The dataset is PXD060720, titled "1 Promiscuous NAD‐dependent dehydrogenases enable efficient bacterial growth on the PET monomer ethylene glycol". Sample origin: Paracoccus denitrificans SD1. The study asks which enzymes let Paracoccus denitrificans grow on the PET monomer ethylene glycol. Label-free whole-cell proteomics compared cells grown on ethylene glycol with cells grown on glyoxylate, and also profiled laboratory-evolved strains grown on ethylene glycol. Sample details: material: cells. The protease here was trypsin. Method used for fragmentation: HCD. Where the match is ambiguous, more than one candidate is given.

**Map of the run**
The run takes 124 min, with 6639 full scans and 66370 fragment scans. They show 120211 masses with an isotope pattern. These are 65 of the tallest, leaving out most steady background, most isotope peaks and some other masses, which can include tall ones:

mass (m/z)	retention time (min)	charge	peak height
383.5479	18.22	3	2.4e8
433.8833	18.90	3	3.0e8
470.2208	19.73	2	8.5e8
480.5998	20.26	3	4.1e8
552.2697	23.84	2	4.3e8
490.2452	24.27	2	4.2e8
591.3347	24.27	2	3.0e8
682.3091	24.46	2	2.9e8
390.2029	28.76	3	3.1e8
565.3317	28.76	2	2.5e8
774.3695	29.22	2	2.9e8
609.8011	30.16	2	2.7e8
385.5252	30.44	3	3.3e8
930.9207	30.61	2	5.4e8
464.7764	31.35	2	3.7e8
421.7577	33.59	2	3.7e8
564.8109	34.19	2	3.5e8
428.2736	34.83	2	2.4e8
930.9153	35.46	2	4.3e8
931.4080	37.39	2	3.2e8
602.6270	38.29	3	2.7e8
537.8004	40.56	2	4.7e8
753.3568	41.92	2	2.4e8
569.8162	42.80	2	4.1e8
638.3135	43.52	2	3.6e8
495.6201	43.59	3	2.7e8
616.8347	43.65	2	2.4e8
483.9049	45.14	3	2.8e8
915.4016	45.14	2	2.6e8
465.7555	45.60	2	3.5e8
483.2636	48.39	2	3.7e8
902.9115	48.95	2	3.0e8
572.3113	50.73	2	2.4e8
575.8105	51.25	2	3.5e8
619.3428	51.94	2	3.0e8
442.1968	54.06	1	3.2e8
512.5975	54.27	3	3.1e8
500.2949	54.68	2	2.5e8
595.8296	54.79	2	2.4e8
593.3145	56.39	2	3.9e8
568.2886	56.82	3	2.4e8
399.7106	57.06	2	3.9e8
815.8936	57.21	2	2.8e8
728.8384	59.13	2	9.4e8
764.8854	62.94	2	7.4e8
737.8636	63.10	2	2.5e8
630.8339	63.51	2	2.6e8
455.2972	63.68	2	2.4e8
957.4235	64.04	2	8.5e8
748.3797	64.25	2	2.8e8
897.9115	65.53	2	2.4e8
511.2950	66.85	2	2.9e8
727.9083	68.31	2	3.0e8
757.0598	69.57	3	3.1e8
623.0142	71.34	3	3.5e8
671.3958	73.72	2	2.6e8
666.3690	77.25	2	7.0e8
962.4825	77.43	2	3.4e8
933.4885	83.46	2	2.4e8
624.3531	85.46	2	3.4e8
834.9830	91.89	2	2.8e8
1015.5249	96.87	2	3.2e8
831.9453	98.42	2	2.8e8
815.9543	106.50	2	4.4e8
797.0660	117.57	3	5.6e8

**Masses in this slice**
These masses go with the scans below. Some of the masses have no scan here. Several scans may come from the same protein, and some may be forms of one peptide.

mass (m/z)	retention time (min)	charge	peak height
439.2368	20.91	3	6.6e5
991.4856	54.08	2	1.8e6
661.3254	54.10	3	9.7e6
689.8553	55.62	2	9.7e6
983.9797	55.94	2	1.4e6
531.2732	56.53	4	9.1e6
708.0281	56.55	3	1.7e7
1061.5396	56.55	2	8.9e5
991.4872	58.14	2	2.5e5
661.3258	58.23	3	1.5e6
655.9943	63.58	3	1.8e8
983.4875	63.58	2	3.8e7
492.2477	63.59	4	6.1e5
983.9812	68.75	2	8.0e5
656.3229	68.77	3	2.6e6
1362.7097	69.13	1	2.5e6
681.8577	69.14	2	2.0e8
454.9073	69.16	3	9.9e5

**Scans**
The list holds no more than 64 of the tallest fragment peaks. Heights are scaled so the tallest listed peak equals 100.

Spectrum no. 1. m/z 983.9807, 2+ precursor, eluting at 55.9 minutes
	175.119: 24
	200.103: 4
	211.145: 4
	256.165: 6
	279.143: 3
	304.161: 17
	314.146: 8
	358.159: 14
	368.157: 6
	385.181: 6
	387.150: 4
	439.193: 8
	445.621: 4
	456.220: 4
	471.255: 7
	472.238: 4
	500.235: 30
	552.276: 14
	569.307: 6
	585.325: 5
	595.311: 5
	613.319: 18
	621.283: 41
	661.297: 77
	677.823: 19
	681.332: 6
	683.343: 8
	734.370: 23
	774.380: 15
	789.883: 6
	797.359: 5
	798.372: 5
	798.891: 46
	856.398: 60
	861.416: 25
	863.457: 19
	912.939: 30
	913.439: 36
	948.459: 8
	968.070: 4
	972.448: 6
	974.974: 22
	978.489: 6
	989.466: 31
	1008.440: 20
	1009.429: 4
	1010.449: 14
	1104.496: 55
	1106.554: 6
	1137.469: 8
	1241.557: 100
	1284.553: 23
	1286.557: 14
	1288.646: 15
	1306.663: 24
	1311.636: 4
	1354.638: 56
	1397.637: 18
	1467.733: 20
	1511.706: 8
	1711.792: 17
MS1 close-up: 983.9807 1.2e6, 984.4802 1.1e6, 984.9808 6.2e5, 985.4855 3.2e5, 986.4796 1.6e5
Labelled peaks: 175.12 (y1), 304.16 (y2), 661.30 (y5), 774.38 (y6), 861.42 (y7), 989.47 (y8), 1104.50 (y9), 1241.56 (y10), 621.28 (y10²⁺), 1354.64 (y11), 677.82 (y11²⁺), 1467.73 (y12), 734.37 (y12²⁺), 798.89 (y13²⁺), 1711.79 (y14), 856.40 (y14²⁺), 912.94 (y15²⁺), 948.46 (y16²⁺), 256.17 (b3), 500.24 (b5), 613.32 (b6), 863.46 (b8), 978.49 (b9), 1106.55 (b10), 1306.66 (b12), 972.45 (y8-NH3), 789.88 (y13-H2O²⁺), 595.31 (b6-H2O), 1288.65 (b12-H2O), 472.24 (a5), 585.33 (a6), 974.97 (precursor-H2O²⁺), 211.15 (int(LP)), 358.16 (int(LN[Deamidated]E)), 913.44 (y15²⁺ M+1)
Assignment: AALN[Deamidated]EIIHDQSLPMEER, 99%

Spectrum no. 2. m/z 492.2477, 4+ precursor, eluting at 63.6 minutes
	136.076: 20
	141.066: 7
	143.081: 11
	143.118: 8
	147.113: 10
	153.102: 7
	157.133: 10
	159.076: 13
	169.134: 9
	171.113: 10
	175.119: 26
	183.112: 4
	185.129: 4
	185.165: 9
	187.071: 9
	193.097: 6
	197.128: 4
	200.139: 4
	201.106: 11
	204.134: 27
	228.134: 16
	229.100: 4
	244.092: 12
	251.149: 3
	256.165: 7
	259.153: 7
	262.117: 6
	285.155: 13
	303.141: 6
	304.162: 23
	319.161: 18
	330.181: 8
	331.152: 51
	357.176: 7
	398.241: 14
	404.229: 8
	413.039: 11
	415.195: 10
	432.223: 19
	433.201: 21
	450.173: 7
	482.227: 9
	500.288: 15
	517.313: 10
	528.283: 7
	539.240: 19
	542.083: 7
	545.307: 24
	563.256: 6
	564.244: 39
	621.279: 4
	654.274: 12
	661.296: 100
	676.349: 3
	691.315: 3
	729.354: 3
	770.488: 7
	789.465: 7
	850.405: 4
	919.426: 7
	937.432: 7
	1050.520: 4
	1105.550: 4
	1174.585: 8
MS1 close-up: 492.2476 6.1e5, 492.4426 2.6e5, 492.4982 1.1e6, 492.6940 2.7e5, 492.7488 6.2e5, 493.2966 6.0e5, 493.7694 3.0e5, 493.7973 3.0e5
Relative to scan 1, the neutral mass is about 0.99 Da lighter. Shared peaks include that scan's b3, y1, y2, y5 and y10²⁺.
Labelled peaks: 175.12 (y1), 304.16 (y2), 433.20 (y3), 564.24 (y4), 661.30 (y5), 331.15 (y5²⁺), 621.28 (y10²⁺), 143.08 (b2), 256.17 (b3), 415.20 (y3-H2O), 482.23 (b5-NH3), 1174.59 (b11-H2O), 357.18 (int(LNE))
Assignment: AALNEIIHDQSLPMEER, 99%

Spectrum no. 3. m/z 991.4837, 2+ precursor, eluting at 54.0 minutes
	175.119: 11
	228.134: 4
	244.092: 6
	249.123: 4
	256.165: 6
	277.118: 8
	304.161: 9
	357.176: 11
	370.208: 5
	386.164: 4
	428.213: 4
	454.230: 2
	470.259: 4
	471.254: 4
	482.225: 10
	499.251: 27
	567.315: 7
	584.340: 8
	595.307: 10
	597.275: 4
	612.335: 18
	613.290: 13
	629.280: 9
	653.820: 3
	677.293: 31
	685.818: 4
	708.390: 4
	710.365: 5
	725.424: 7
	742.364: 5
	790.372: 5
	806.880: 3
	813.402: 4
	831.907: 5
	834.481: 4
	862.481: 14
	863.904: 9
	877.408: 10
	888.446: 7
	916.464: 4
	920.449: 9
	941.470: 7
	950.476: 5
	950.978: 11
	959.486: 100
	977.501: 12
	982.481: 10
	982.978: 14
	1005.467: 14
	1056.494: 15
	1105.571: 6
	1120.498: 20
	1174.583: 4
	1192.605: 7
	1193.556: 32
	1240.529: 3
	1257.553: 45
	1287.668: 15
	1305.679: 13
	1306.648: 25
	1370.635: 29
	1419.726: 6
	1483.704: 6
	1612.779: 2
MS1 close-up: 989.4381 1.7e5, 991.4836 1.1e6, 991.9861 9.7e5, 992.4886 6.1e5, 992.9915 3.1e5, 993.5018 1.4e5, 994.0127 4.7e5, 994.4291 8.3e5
Relative to scan 2, the neutral mass is about 15.99 Da heavier. Shared peaks include that scan's b3, y1 and y2. Moved by the same mass, divided by the ion's charge: scan 2's y5 to 677.29, y10²⁺ to 629.28.
Labelled peaks: 175.12 (y1), 304.16 (y2), 677.29 (y5), 790.37 (y6), 877.41 (y7), 1005.47 (y8), 1120.50 (y9), 1257.55 (y10), 629.28 (y10²⁺), 1370.64 (y11), 685.82 (y11²⁺), 1483.70 (y12), 742.36 (y12²⁺), 1612.78 (y13), 806.88 (y13²⁺), 863.90 (y14²⁺), 920.45 (y15²⁺), 256.17 (b3), 370.21 (b4), 499.25 (b5), 612.34 (b6), 725.42 (b7), 862.48 (b8), 977.50 (b9), 1105.57 (b10), 1192.61 (b11), 1305.68 (b12), 613.29 (y5-CH4SO), 941.47 (y8-CH4SO), 1056.49 (y9-CH4SO), 1193.56 (y10-CH4SO), 1240.53 (y10-NH3), 653.82 (y11-CH4SO²⁺), 1419.73 (y12-CH4SO), 710.37 (y12-CH4SO²⁺), 831.91 (y14-CH4SO²⁺), 888.45 (y15-CH4SO²⁺), 482.23 (b5-NH3), 595.31 (b6-NH3), 708.39 (b7-NH3), 959.49 (b9-H2O), 1174.58 (b11-H2O), 1287.67 (b12-H2O), 471.25 (a5), 584.34 (a6), 834.48 (a8), 982.48 (precursor-H2O²⁺), 982.98 (precursor-NH3²⁺), 228.13 (int(LN)), 244.09 (int(NE)), 357.18 (int(LNE)), 428.21 (int(ALNE)), 470.26 (int(LNEI))
Assignment: AALNEIIHDQSLPM[Oxidation]EER, 99%

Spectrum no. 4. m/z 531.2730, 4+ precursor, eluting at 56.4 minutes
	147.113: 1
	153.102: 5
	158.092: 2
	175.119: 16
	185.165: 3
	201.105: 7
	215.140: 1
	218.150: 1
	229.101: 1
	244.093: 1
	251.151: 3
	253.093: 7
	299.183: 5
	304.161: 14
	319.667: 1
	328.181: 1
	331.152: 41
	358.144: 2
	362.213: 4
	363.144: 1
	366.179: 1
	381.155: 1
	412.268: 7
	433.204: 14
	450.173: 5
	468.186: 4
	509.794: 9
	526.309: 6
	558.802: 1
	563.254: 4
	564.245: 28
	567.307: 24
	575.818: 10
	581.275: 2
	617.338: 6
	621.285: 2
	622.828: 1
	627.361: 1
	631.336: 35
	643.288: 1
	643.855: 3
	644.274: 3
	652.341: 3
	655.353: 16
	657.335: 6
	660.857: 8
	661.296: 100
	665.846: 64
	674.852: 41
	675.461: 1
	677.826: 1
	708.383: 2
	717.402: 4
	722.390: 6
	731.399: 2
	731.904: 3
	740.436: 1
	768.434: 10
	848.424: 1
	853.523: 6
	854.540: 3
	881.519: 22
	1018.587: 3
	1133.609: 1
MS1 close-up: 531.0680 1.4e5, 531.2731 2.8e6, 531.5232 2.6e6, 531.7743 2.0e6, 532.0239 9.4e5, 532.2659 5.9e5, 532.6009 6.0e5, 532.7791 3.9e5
Compared with scan 2, this peptide measures about 156.10 Da heavier. Shared peaks include scan 2's y1, y2, y3, y4, y5, y5²⁺ and y10²⁺. Moved by the same mass: that scan's b2 to 299.18 (b3 here), b3 to 412.27 (b4 here).
Labelled peaks: 175.12 (y1), 304.16 (y2), 433.20 (y3), 564.25 (y4), 661.30 (y5), 331.15 (y5²⁺), 621.29 (y10²⁺), 677.83 (y11²⁺), 299.18 (b3), 412.27 (b4), 526.31 (b5), 655.35 (b6), 328.18 (b6²⁺), 768.43 (b7), 881.52 (b8), 1018.59 (b9), 509.79 (b9²⁺), 1133.61 (b10), 567.31 (b10²⁺), 631.34 (b11²⁺), 674.85 (b12²⁺), 731.40 (b13²⁺), 158.09 (y1-NH3), 643.29 (y5-H2O), 644.27 (y5-NH3), 319.67 (b6-NH3²⁺), 622.83 (b11-NH3²⁺), 665.85 (b12-H2O²⁺), 722.39 (b13-H2O²⁺), 627.36 (a6), 853.52 (a8), 201.11 (int(PM-CO)), 229.10 (int(PM)), 244.09 (int(NE)), 251.15 (int(IH)), 253.09 (int(HD)), 358.14 (int(PME)), 366.18 (int(IHD)), 381.16 (int(HDQ)), 468.19 (int(HDQS)), 731.90 (b13²⁺ M+1)
Assignment: RAALNEIIHDQSLPMEER, 99%

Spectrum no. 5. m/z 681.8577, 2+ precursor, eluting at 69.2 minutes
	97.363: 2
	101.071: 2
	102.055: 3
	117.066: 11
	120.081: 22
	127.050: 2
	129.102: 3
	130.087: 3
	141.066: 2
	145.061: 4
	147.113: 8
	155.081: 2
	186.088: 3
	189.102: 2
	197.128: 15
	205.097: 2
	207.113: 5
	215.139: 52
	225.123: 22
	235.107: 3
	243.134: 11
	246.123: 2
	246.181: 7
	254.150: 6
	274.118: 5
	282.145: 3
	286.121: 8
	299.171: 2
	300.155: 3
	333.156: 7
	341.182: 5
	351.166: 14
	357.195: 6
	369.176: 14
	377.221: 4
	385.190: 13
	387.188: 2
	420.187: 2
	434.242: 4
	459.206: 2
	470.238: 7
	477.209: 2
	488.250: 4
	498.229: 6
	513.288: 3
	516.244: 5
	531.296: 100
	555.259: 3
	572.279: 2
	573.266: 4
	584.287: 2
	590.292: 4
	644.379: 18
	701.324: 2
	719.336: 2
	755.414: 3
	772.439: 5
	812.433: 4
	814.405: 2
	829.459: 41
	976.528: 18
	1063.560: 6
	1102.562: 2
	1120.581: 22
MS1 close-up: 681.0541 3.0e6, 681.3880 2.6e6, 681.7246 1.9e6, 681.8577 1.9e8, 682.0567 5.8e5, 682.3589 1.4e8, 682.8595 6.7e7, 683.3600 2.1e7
Labelled peaks: 147.11 (y1), 246.18 (y2), 377.22 (y3), 434.24 (y4), 531.30 (y5), 644.38 (y6), 772.44 (y7), 829.46 (y8), 976.53 (y9), 1063.56 (y10), 1120.58 (y11), 243.13 (b2), 300.16 (b3), 387.19 (b4), 719.34 (b7), 129.10 (y1-H2O), 130.09 (y1-NH3), 755.41 (y7-NH3), 812.43 (y8-NH3), 1102.56 (y11-H2O), 225.12 (b2-H2O), 282.15 (b3-H2O), 369.18 (b4-H2O), 516.24 (b5-H2O), 573.27 (b6-H2O), 701.32 (b7-H2O), 814.41 (b8-H2O), 102.06 (a1), 215.14 (a2), 117.07 (int(GS-CO)), 127.05 (int(GS-H2O)), 145.06 (int(GS)), 155.08 (int(PG)), 186.09 (int(GQ)), 205.10 (int(FG)), 207.11 (int(SF-CO)), 235.11 (int(SF)), 286.12 (int(PGM)), 299.17 (int(GQI)), 333.16 (int(FGQ)), 385.19 (int(PGMV)), 420.19 (int(SFGQ)), 101.07 (imm(Q)), 120.08 (imm(F))
Assignment: ELGSFGQIPGMVK, 99%

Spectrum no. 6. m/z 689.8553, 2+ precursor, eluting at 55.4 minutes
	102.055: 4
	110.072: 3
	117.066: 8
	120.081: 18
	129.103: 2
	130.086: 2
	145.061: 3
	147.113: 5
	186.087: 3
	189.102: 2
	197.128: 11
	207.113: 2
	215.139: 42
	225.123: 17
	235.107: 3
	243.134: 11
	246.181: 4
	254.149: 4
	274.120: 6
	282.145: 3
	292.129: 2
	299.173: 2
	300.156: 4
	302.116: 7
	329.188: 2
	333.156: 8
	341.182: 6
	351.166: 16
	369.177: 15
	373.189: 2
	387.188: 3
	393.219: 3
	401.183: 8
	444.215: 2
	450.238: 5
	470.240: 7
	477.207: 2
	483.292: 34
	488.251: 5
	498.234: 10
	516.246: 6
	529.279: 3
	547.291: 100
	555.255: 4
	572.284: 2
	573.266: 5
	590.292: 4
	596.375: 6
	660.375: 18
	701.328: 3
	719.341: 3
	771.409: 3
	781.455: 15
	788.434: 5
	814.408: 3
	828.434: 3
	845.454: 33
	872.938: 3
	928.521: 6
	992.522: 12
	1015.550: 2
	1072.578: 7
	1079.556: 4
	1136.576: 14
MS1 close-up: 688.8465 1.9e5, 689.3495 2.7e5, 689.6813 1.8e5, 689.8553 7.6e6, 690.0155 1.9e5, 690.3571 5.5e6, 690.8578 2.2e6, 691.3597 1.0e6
Compared with scan 5, this peptide measures about 16.00 Da heavier. Shared peaks include scan 5's b2, b3, b4, b7, y1 and y2. Shifted by that mass: that scan's y3 to 393.22, y4 to 450.24, y5 to 547.29, y6 to 660.38, y7 to 788.43.
Labelled peaks: 147.11 (y1), 246.18 (y2), 393.22 (y3), 450.24 (y4), 547.29 (y5), 660.38 (y6), 788.43 (y7), 845.45 (y8), 992.52 (y9), 1079.56 (y10), 1136.58 (y11), 243.13 (b2), 300.16 (b3), 387.19 (b4), 719.34 (b7), 129.10 (y1-H2O), 130.09 (y1-NH3), 483.29 (y5-CH4SO), 596.38 (y6-CH4SO), 771.41 (y7-NH3), 781.46 (y8-CH4SO), 828.43 (y8-NH3), 928.52 (y9-CH4SO), 488.25 (y9-NH3²⁺), 1015.55 (y10-CH4SO), 1072.58 (y11-CH4SO), 225.12 (b2-H2O), 282.15 (b3-H2O), 369.18 (b4-H2O), 516.25 (b5-H2O), 573.27 (b6-H2O), 701.33 (b7-H2O), 814.41 (b8-H2O), 102.06 (a1), 215.14 (a2), 117.07 (int(GS-CO)), 145.06 (int(GS)), 186.09 (int(GQ)), 207.11 (int(SF-CO)), 235.11 (int(SF)), 274.12 (int(GSF-H2O)), 292.13 (int(GSF)), 299.17 (int(GQI)), 302.12 (int(PGM[Oxidation])), 333.16 (int(FGQ)), 401.18 (int(PGM[Oxidation]V)), 120.08 (imm(F))
Assignment: ELGSFGQIPGM[Oxidation]VK, 99%

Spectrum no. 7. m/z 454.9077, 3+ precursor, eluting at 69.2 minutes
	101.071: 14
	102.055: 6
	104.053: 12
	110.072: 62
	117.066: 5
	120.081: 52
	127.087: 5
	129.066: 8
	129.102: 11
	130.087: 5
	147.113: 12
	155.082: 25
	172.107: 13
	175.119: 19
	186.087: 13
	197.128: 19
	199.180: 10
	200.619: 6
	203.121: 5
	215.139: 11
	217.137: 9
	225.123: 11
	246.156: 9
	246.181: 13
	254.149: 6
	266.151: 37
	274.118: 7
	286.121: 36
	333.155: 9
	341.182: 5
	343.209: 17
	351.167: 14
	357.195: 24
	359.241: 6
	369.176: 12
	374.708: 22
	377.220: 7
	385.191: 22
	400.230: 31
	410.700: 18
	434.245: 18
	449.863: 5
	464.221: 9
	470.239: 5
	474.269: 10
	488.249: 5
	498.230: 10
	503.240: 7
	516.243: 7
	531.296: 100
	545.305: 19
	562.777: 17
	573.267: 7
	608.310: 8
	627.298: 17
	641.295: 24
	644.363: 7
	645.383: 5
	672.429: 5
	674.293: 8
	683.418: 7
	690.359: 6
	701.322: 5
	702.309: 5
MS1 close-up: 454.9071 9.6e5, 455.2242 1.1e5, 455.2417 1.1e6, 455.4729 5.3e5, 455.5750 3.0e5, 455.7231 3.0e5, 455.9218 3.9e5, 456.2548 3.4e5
The same neutral mass as scan 5, at another charge and at about the same time. Shared peaks include that scan's y1, y2, y3, y4 and y5.
Labelled peaks: 147.11 (y1), 246.18 (y2), 377.22 (y3), 434.25 (y4), 531.30 (y5), 266.15 (y5²⁺), 129.10 (y1-H2O), 130.09 (y1-NH3), 225.12 (b2-H2O), 369.18 (b4-H2O), 516.24 (b5-H2O), 573.27 (b6-H2O), 701.32 (b7-H2O), 702.31 (b7-NH3), 102.06 (a1), 215.14 (a2), 286.12 (int(PGM)), 333.16 (int(FGQ)), 385.19 (int(PGMV)), 101.07 (imm(Q)), 104.05 (imm(M)), 120.08 (imm(F))
Assignment: ELGSFGQIPGMVK, 90%

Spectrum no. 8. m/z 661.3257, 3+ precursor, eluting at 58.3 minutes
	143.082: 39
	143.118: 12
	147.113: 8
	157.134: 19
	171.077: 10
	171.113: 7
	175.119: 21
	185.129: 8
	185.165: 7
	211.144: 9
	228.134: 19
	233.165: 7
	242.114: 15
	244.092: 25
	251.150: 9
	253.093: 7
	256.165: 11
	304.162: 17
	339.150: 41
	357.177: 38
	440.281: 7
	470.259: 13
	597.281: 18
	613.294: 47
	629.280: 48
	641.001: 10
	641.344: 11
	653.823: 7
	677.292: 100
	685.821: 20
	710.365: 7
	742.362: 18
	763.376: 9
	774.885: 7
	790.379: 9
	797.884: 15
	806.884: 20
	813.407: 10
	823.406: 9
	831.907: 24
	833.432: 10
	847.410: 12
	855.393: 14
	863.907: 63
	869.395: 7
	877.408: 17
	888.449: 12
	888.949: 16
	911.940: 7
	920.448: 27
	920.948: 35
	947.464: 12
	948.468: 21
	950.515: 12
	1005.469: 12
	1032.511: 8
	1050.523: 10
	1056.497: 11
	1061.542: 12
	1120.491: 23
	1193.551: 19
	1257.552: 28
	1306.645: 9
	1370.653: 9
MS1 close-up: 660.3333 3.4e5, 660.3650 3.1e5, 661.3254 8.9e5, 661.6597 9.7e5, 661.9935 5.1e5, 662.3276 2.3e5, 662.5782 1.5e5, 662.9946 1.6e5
Same neutral mass as scan 3, at another charge, but 4 min later. Shared peaks include scan 3's y9, y10, y10²⁺, y11²⁺, y12²⁺, y13²⁺, y14²⁺ and y15²⁺.
Labelled peaks: 175.12 (y1), 304.16 (y2), 677.29 (y5), 339.15 (y5²⁺), 790.38 (y6), 877.41 (y7), 1005.47 (y8), 1120.49 (y9), 1257.55 (y10), 629.28 (y10²⁺), 685.82 (y11²⁺), 742.36 (y12²⁺), 806.88 (y13²⁺), 863.91 (y14²⁺), 920.45 (y15²⁺), 143.08 (b2), 256.17 (b3), 613.29 (y5-CH4SO), 813.41 (y7-CH4SO), 1056.50 (y9-CH4SO), 1193.55 (y10-CH4SO), 597.28 (y10-CH4SO²⁺), 1306.65 (y11-CH4SO), 653.82 (y11-CH4SO²⁺), 710.37 (y12-CH4SO²⁺), 774.89 (y13-CH4SO²⁺), 797.88 (y13-H2O²⁺), 831.91 (y14-CH4SO²⁺), 855.39 (y14-NH3²⁺), 888.45 (y15-CH4SO²⁺), 911.94 (y15-NH3²⁺), 157.13 (int(AL-CO)), 185.13 (int(AL)), 211.14 (int(LP)), 228.13 (int(LN)), 244.09 (int(NE)), 251.15 (int(IH)), 253.09 (int(HD)), 357.18 (int(LNE)), 470.26 (int(LNEI)), 888.95 (y15-CH4SO²⁺ M+1), 920.95 (y15²⁺ M+1)
Assignment: AALNEIIHDQSLPM[Oxidation]EER, 99%

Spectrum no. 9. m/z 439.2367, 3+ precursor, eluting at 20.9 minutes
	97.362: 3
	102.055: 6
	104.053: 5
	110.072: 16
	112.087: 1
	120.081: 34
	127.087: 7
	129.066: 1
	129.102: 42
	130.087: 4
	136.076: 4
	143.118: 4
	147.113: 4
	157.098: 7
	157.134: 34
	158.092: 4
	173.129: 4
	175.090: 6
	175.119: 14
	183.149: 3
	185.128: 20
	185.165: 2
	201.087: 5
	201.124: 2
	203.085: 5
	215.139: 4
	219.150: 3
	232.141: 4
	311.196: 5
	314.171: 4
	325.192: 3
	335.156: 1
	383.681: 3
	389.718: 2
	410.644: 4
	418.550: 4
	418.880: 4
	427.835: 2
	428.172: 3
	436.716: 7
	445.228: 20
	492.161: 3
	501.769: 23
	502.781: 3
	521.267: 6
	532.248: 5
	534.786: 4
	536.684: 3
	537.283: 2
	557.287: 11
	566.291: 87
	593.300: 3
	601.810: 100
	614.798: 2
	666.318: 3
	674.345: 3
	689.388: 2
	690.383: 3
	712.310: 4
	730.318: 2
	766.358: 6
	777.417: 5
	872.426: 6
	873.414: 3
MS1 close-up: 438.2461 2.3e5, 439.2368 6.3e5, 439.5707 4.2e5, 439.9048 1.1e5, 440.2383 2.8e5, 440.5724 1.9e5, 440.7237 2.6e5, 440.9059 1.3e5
Labelled peaks: 175.12 (y1), 521.27 (y5), 445.23 (y8²⁺), 501.77 (y9²⁺), 566.29 (y10²⁺), 601.81 (y11²⁺), 185.13 (b2), 314.17 (b3), 158.09 (y1-NH3), 872.43 (y8-NH3), 436.72 (y8-NH3²⁺), 557.29 (y10-H2O²⁺), 593.30 (y11-NH3²⁺), 157.13 (a2), 201.09 (int(AE)), 102.06 (imm(E)), 112.09 (imm(R-NH3))
Assignment: LAELPRN[Deamidated]SSATR, 98%

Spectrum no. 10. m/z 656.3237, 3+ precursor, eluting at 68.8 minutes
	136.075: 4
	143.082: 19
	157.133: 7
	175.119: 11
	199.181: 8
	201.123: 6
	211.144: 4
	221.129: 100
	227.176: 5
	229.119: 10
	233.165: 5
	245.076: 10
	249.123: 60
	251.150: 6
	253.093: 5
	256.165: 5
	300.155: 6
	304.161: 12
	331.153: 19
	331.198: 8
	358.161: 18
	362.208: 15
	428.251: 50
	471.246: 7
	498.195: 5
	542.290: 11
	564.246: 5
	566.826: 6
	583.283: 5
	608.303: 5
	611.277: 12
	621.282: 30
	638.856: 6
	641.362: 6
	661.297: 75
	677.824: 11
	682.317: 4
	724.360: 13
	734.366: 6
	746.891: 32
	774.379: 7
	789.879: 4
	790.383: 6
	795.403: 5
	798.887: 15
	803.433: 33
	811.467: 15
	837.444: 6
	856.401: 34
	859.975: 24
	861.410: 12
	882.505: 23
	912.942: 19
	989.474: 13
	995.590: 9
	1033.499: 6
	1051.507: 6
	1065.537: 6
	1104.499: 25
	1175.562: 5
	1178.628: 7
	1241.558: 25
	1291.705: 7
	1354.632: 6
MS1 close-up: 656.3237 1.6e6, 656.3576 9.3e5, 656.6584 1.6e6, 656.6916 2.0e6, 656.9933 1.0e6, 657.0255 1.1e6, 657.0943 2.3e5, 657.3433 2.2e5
Same neutral mass as scan 1, in a different charge state, but 13 min later. Shared peaks include that scan's y10, y10²⁺, y11, y11²⁺, y12²⁺, y13²⁺, y14²⁺ and y15²⁺.
Labelled peaks: 175.12 (y1), 304.16 (y2), 564.25 (y4), 661.30 (y5), 331.15 (y5²⁺), 774.38 (y6), 861.41 (y7), 989.47 (y8), 1104.50 (y9), 1241.56 (y10), 621.28 (y10²⁺), 1354.63 (y11), 677.82 (y11²⁺), 734.37 (y12²⁺), 798.89 (y13²⁺), 856.40 (y14²⁺), 912.94 (y15²⁺), 143.08 (b2), 256.17 (b3), 789.88 (y13-H2O²⁺), 1175.56 (b11-H2O), 300.16 (int(ALN[Deamidated])), 358.16 (int(LN[Deamidated]E)), 471.25 (int(LN[Deamidated]EI)), 790.38 (y13-H2O²⁺ M+1)
Assignment: AALN[Deamidated]EIIHDQSLPMEER, 99%

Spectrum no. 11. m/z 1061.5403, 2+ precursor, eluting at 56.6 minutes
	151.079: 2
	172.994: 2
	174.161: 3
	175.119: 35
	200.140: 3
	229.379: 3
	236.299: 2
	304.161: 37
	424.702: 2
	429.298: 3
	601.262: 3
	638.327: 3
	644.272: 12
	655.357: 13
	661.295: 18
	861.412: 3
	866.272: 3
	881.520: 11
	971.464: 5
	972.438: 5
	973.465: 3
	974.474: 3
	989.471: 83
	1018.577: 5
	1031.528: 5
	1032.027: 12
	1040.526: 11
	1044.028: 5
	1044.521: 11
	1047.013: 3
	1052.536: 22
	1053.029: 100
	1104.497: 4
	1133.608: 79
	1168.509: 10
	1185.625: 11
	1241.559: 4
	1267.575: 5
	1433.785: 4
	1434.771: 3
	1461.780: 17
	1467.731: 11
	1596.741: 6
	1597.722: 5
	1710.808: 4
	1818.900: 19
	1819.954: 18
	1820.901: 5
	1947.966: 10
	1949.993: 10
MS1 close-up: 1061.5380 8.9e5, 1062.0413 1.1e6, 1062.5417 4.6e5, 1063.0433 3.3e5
Same neutral mass as scan 4, at another charge and at about the same time. The peaks in common include that scan's b6, b8, b9, b10, y1, y2 and y5.
Labelled peaks: 175.12 (y1), 304.16 (y2), 661.30 (y5), 861.41 (y7), 989.47 (y8), 1104.50 (y9), 1241.56 (y10), 1467.73 (y12), 1710.81 (y14), 655.36 (b6), 881.52 (b8), 1018.58 (b9), 1133.61 (b10), 1461.78 (b13), 1818.90 (b16), 1947.97 (b17), 974.47 (b17²⁺), 644.27 (y5-NH3), 971.46 (y8-H2O), 972.44 (y8-NH3), 638.33 (b6-NH3), 1433.79 (a13), 1052.54 (precursor-H2O²⁺), 1053.03 (precursor-NH3²⁺)
Assignment: RAALNEIIHDQSLPMEER, 99%

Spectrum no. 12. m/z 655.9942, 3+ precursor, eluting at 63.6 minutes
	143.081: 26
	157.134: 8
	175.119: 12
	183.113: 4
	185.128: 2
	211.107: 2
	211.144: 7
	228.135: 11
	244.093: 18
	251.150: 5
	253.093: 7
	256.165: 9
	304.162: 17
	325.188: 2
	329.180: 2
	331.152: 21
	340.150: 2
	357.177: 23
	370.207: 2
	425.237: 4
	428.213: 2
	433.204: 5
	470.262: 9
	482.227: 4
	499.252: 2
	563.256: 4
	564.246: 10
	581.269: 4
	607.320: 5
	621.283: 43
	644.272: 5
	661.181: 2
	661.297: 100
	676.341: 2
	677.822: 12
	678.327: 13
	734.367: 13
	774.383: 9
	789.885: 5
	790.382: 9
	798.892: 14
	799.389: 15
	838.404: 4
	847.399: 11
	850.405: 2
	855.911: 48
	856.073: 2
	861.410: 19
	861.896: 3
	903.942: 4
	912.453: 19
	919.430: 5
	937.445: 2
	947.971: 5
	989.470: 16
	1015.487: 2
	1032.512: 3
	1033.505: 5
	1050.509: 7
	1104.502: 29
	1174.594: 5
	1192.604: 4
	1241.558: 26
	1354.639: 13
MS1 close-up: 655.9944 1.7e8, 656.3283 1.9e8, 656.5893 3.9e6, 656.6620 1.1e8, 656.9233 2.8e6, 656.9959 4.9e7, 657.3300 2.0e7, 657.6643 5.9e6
The same neutral mass as scan 2, at another charge and at about the same time. Recurring here: that scan's b3, y1, y2, y3, y4, y5, y5²⁺ and y10²⁺.
Labelled peaks: 175.12 (y1), 304.16 (y2), 433.20 (y3), 564.25 (y4), 661.30 (y5), 331.15 (y5²⁺), 774.38 (y6), 861.41 (y7), 989.47 (y8), 1104.50 (y9), 1241.56 (y10), 621.28 (y10²⁺), 1354.64 (y11), 677.82 (y11²⁺), 734.37 (y12²⁺), 798.89 (y13²⁺), 855.91 (y14²⁺), 912.45 (y15²⁺), 947.97 (y16²⁺), 143.08 (b2), 256.17 (b3), 370.21 (b4), 499.25 (b5), 1192.60 (b11), 644.27 (y5-NH3), 789.89 (y13-H2O²⁺), 790.38 (y13-NH3²⁺), 847.40 (y14-NH3²⁺), 903.94 (y15-NH3²⁺), 482.23 (b5-NH3), 1174.59 (b11-H2O), 157.13 (int(AL-CO)), 185.13 (int(AL)), 211.14 (int(LP)), 228.14 (int(LN)), 244.09 (int(NE)), 251.15 (int(IH)), 253.09 (int(HD)), 329.18 (int(QSL)), 357.18 (int(LNE)), 428.21 (int(ALNE)), 470.26 (int(LNEI)), 678.33 (y11²⁺ M+1), 799.39 (y13²⁺ M+1)
Assignment: AALNEIIHDQSLPMEER, 99%

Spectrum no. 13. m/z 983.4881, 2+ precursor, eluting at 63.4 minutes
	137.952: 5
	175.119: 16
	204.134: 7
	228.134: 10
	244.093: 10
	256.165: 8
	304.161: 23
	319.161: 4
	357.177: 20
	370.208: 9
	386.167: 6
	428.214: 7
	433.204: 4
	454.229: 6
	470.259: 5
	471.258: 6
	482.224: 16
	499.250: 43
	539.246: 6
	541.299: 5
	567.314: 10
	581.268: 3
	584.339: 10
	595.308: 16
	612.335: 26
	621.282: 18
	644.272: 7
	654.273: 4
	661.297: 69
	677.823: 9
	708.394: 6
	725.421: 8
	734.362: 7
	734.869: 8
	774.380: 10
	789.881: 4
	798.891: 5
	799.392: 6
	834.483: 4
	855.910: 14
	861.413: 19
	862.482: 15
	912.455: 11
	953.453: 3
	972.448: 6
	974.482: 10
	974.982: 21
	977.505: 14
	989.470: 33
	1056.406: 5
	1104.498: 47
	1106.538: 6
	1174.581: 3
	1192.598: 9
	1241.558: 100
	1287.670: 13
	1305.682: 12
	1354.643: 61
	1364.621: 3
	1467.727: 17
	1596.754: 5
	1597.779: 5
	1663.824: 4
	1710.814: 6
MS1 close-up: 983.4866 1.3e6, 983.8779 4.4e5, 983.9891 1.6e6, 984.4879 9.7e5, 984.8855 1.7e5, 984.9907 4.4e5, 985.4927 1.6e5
Same neutral mass as scan 2, in a different charge state and at about the same time. Recurring here: that scan's b3, y1, y2, y3, y5 and y10²⁺.
Labelled peaks: 175.12 (y1), 304.16 (y2), 433.20 (y3), 661.30 (y5), 774.38 (y6), 861.41 (y7), 989.47 (y8), 1104.50 (y9), 1241.56 (y10), 621.28 (y10²⁺), 1354.64 (y11), 677.82 (y11²⁺), 1467.73 (y12), 734.36 (y12²⁺), 1596.75 (y13), 798.89 (y13²⁺), 1710.81 (y14), 855.91 (y14²⁺), 912.46 (y15²⁺), 256.17 (b3), 370.21 (b4), 499.25 (b5), 612.34 (b6), 725.42 (b7), 862.48 (b8), 977.51 (b9), 1192.60 (b11), 1305.68 (b12), 644.27 (y5-NH3), 972.45 (y8-NH3), 789.88 (y13-H2O²⁺), 482.22 (b5-NH3), 595.31 (b6-NH3), 708.39 (b7-NH3), 1174.58 (b11-H2O), 1287.67 (b12-H2O), 471.26 (a5), 584.34 (a6), 834.48 (a8), 974.48 (precursor-H2O²⁺), 974.98 (precursor-NH3²⁺), 228.13 (int(LN)), 244.09 (int(NE)), 357.18 (int(LNE)), 428.21 (int(ALNE)), 470.26 (int(LNEI)), 734.87 (y12²⁺ M+1), 799.39 (y13²⁺ M+1)
Assignment: AALNEIIHDQSLPMEER, 99%

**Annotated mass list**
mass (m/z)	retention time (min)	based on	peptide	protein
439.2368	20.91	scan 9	LAELPRN[Deamidated]SSATR	rpsN
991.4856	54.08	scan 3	AALNEIIHDQSLPM[Oxidation]EER	rpsN
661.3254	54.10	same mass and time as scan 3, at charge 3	AALNEIIHDQSLPM[Oxidation]EER	rpsN
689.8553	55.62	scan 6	ELGSFGQIPGM[Oxidation]VK	rpsN
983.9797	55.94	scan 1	AALN[Deamidated]EIIHDQSLPMEER	rpsN
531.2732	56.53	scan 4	RAALNEIIHDQSLPMEER	rpsN
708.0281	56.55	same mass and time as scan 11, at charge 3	RAALNEIIHDQSLPMEER	rpsN
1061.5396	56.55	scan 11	RAALNEIIHDQSLPMEER	rpsN
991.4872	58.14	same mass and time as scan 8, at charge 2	AALNEIIHDQSLPM[Oxidation]EER	rpsN
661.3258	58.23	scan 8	AALNEIIHDQSLPM[Oxidation]EER	rpsN
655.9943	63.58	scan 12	AALNEIIHDQSLPMEER	rpsN
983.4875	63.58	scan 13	AALNEIIHDQSLPMEER	rpsN
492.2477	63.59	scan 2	AALNEIIHDQSLPMEER	rpsN
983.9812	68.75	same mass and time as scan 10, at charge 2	AALN[Deamidated]EIIHDQSLPMEER	rpsN
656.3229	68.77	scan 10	AALN[Deamidated]EIIHDQSLPMEER	rpsN
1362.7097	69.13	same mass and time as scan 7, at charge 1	ELGSFGQIPGMVK	rpsN
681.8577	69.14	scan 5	ELGSFGQIPGMVK	rpsN
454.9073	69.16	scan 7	ELGSFGQIPGMVK	rpsN

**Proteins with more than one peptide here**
- Scans 1, 2, 3, 4, 5, 6, 7, 8, 9, 10, 11, 12 and 13: 4 peptides of Small ribosomal subunit protein uS14 (rpsN, A1B040). These scans cover residues 24-41, 48-59 and 86-98 of its 101 residues.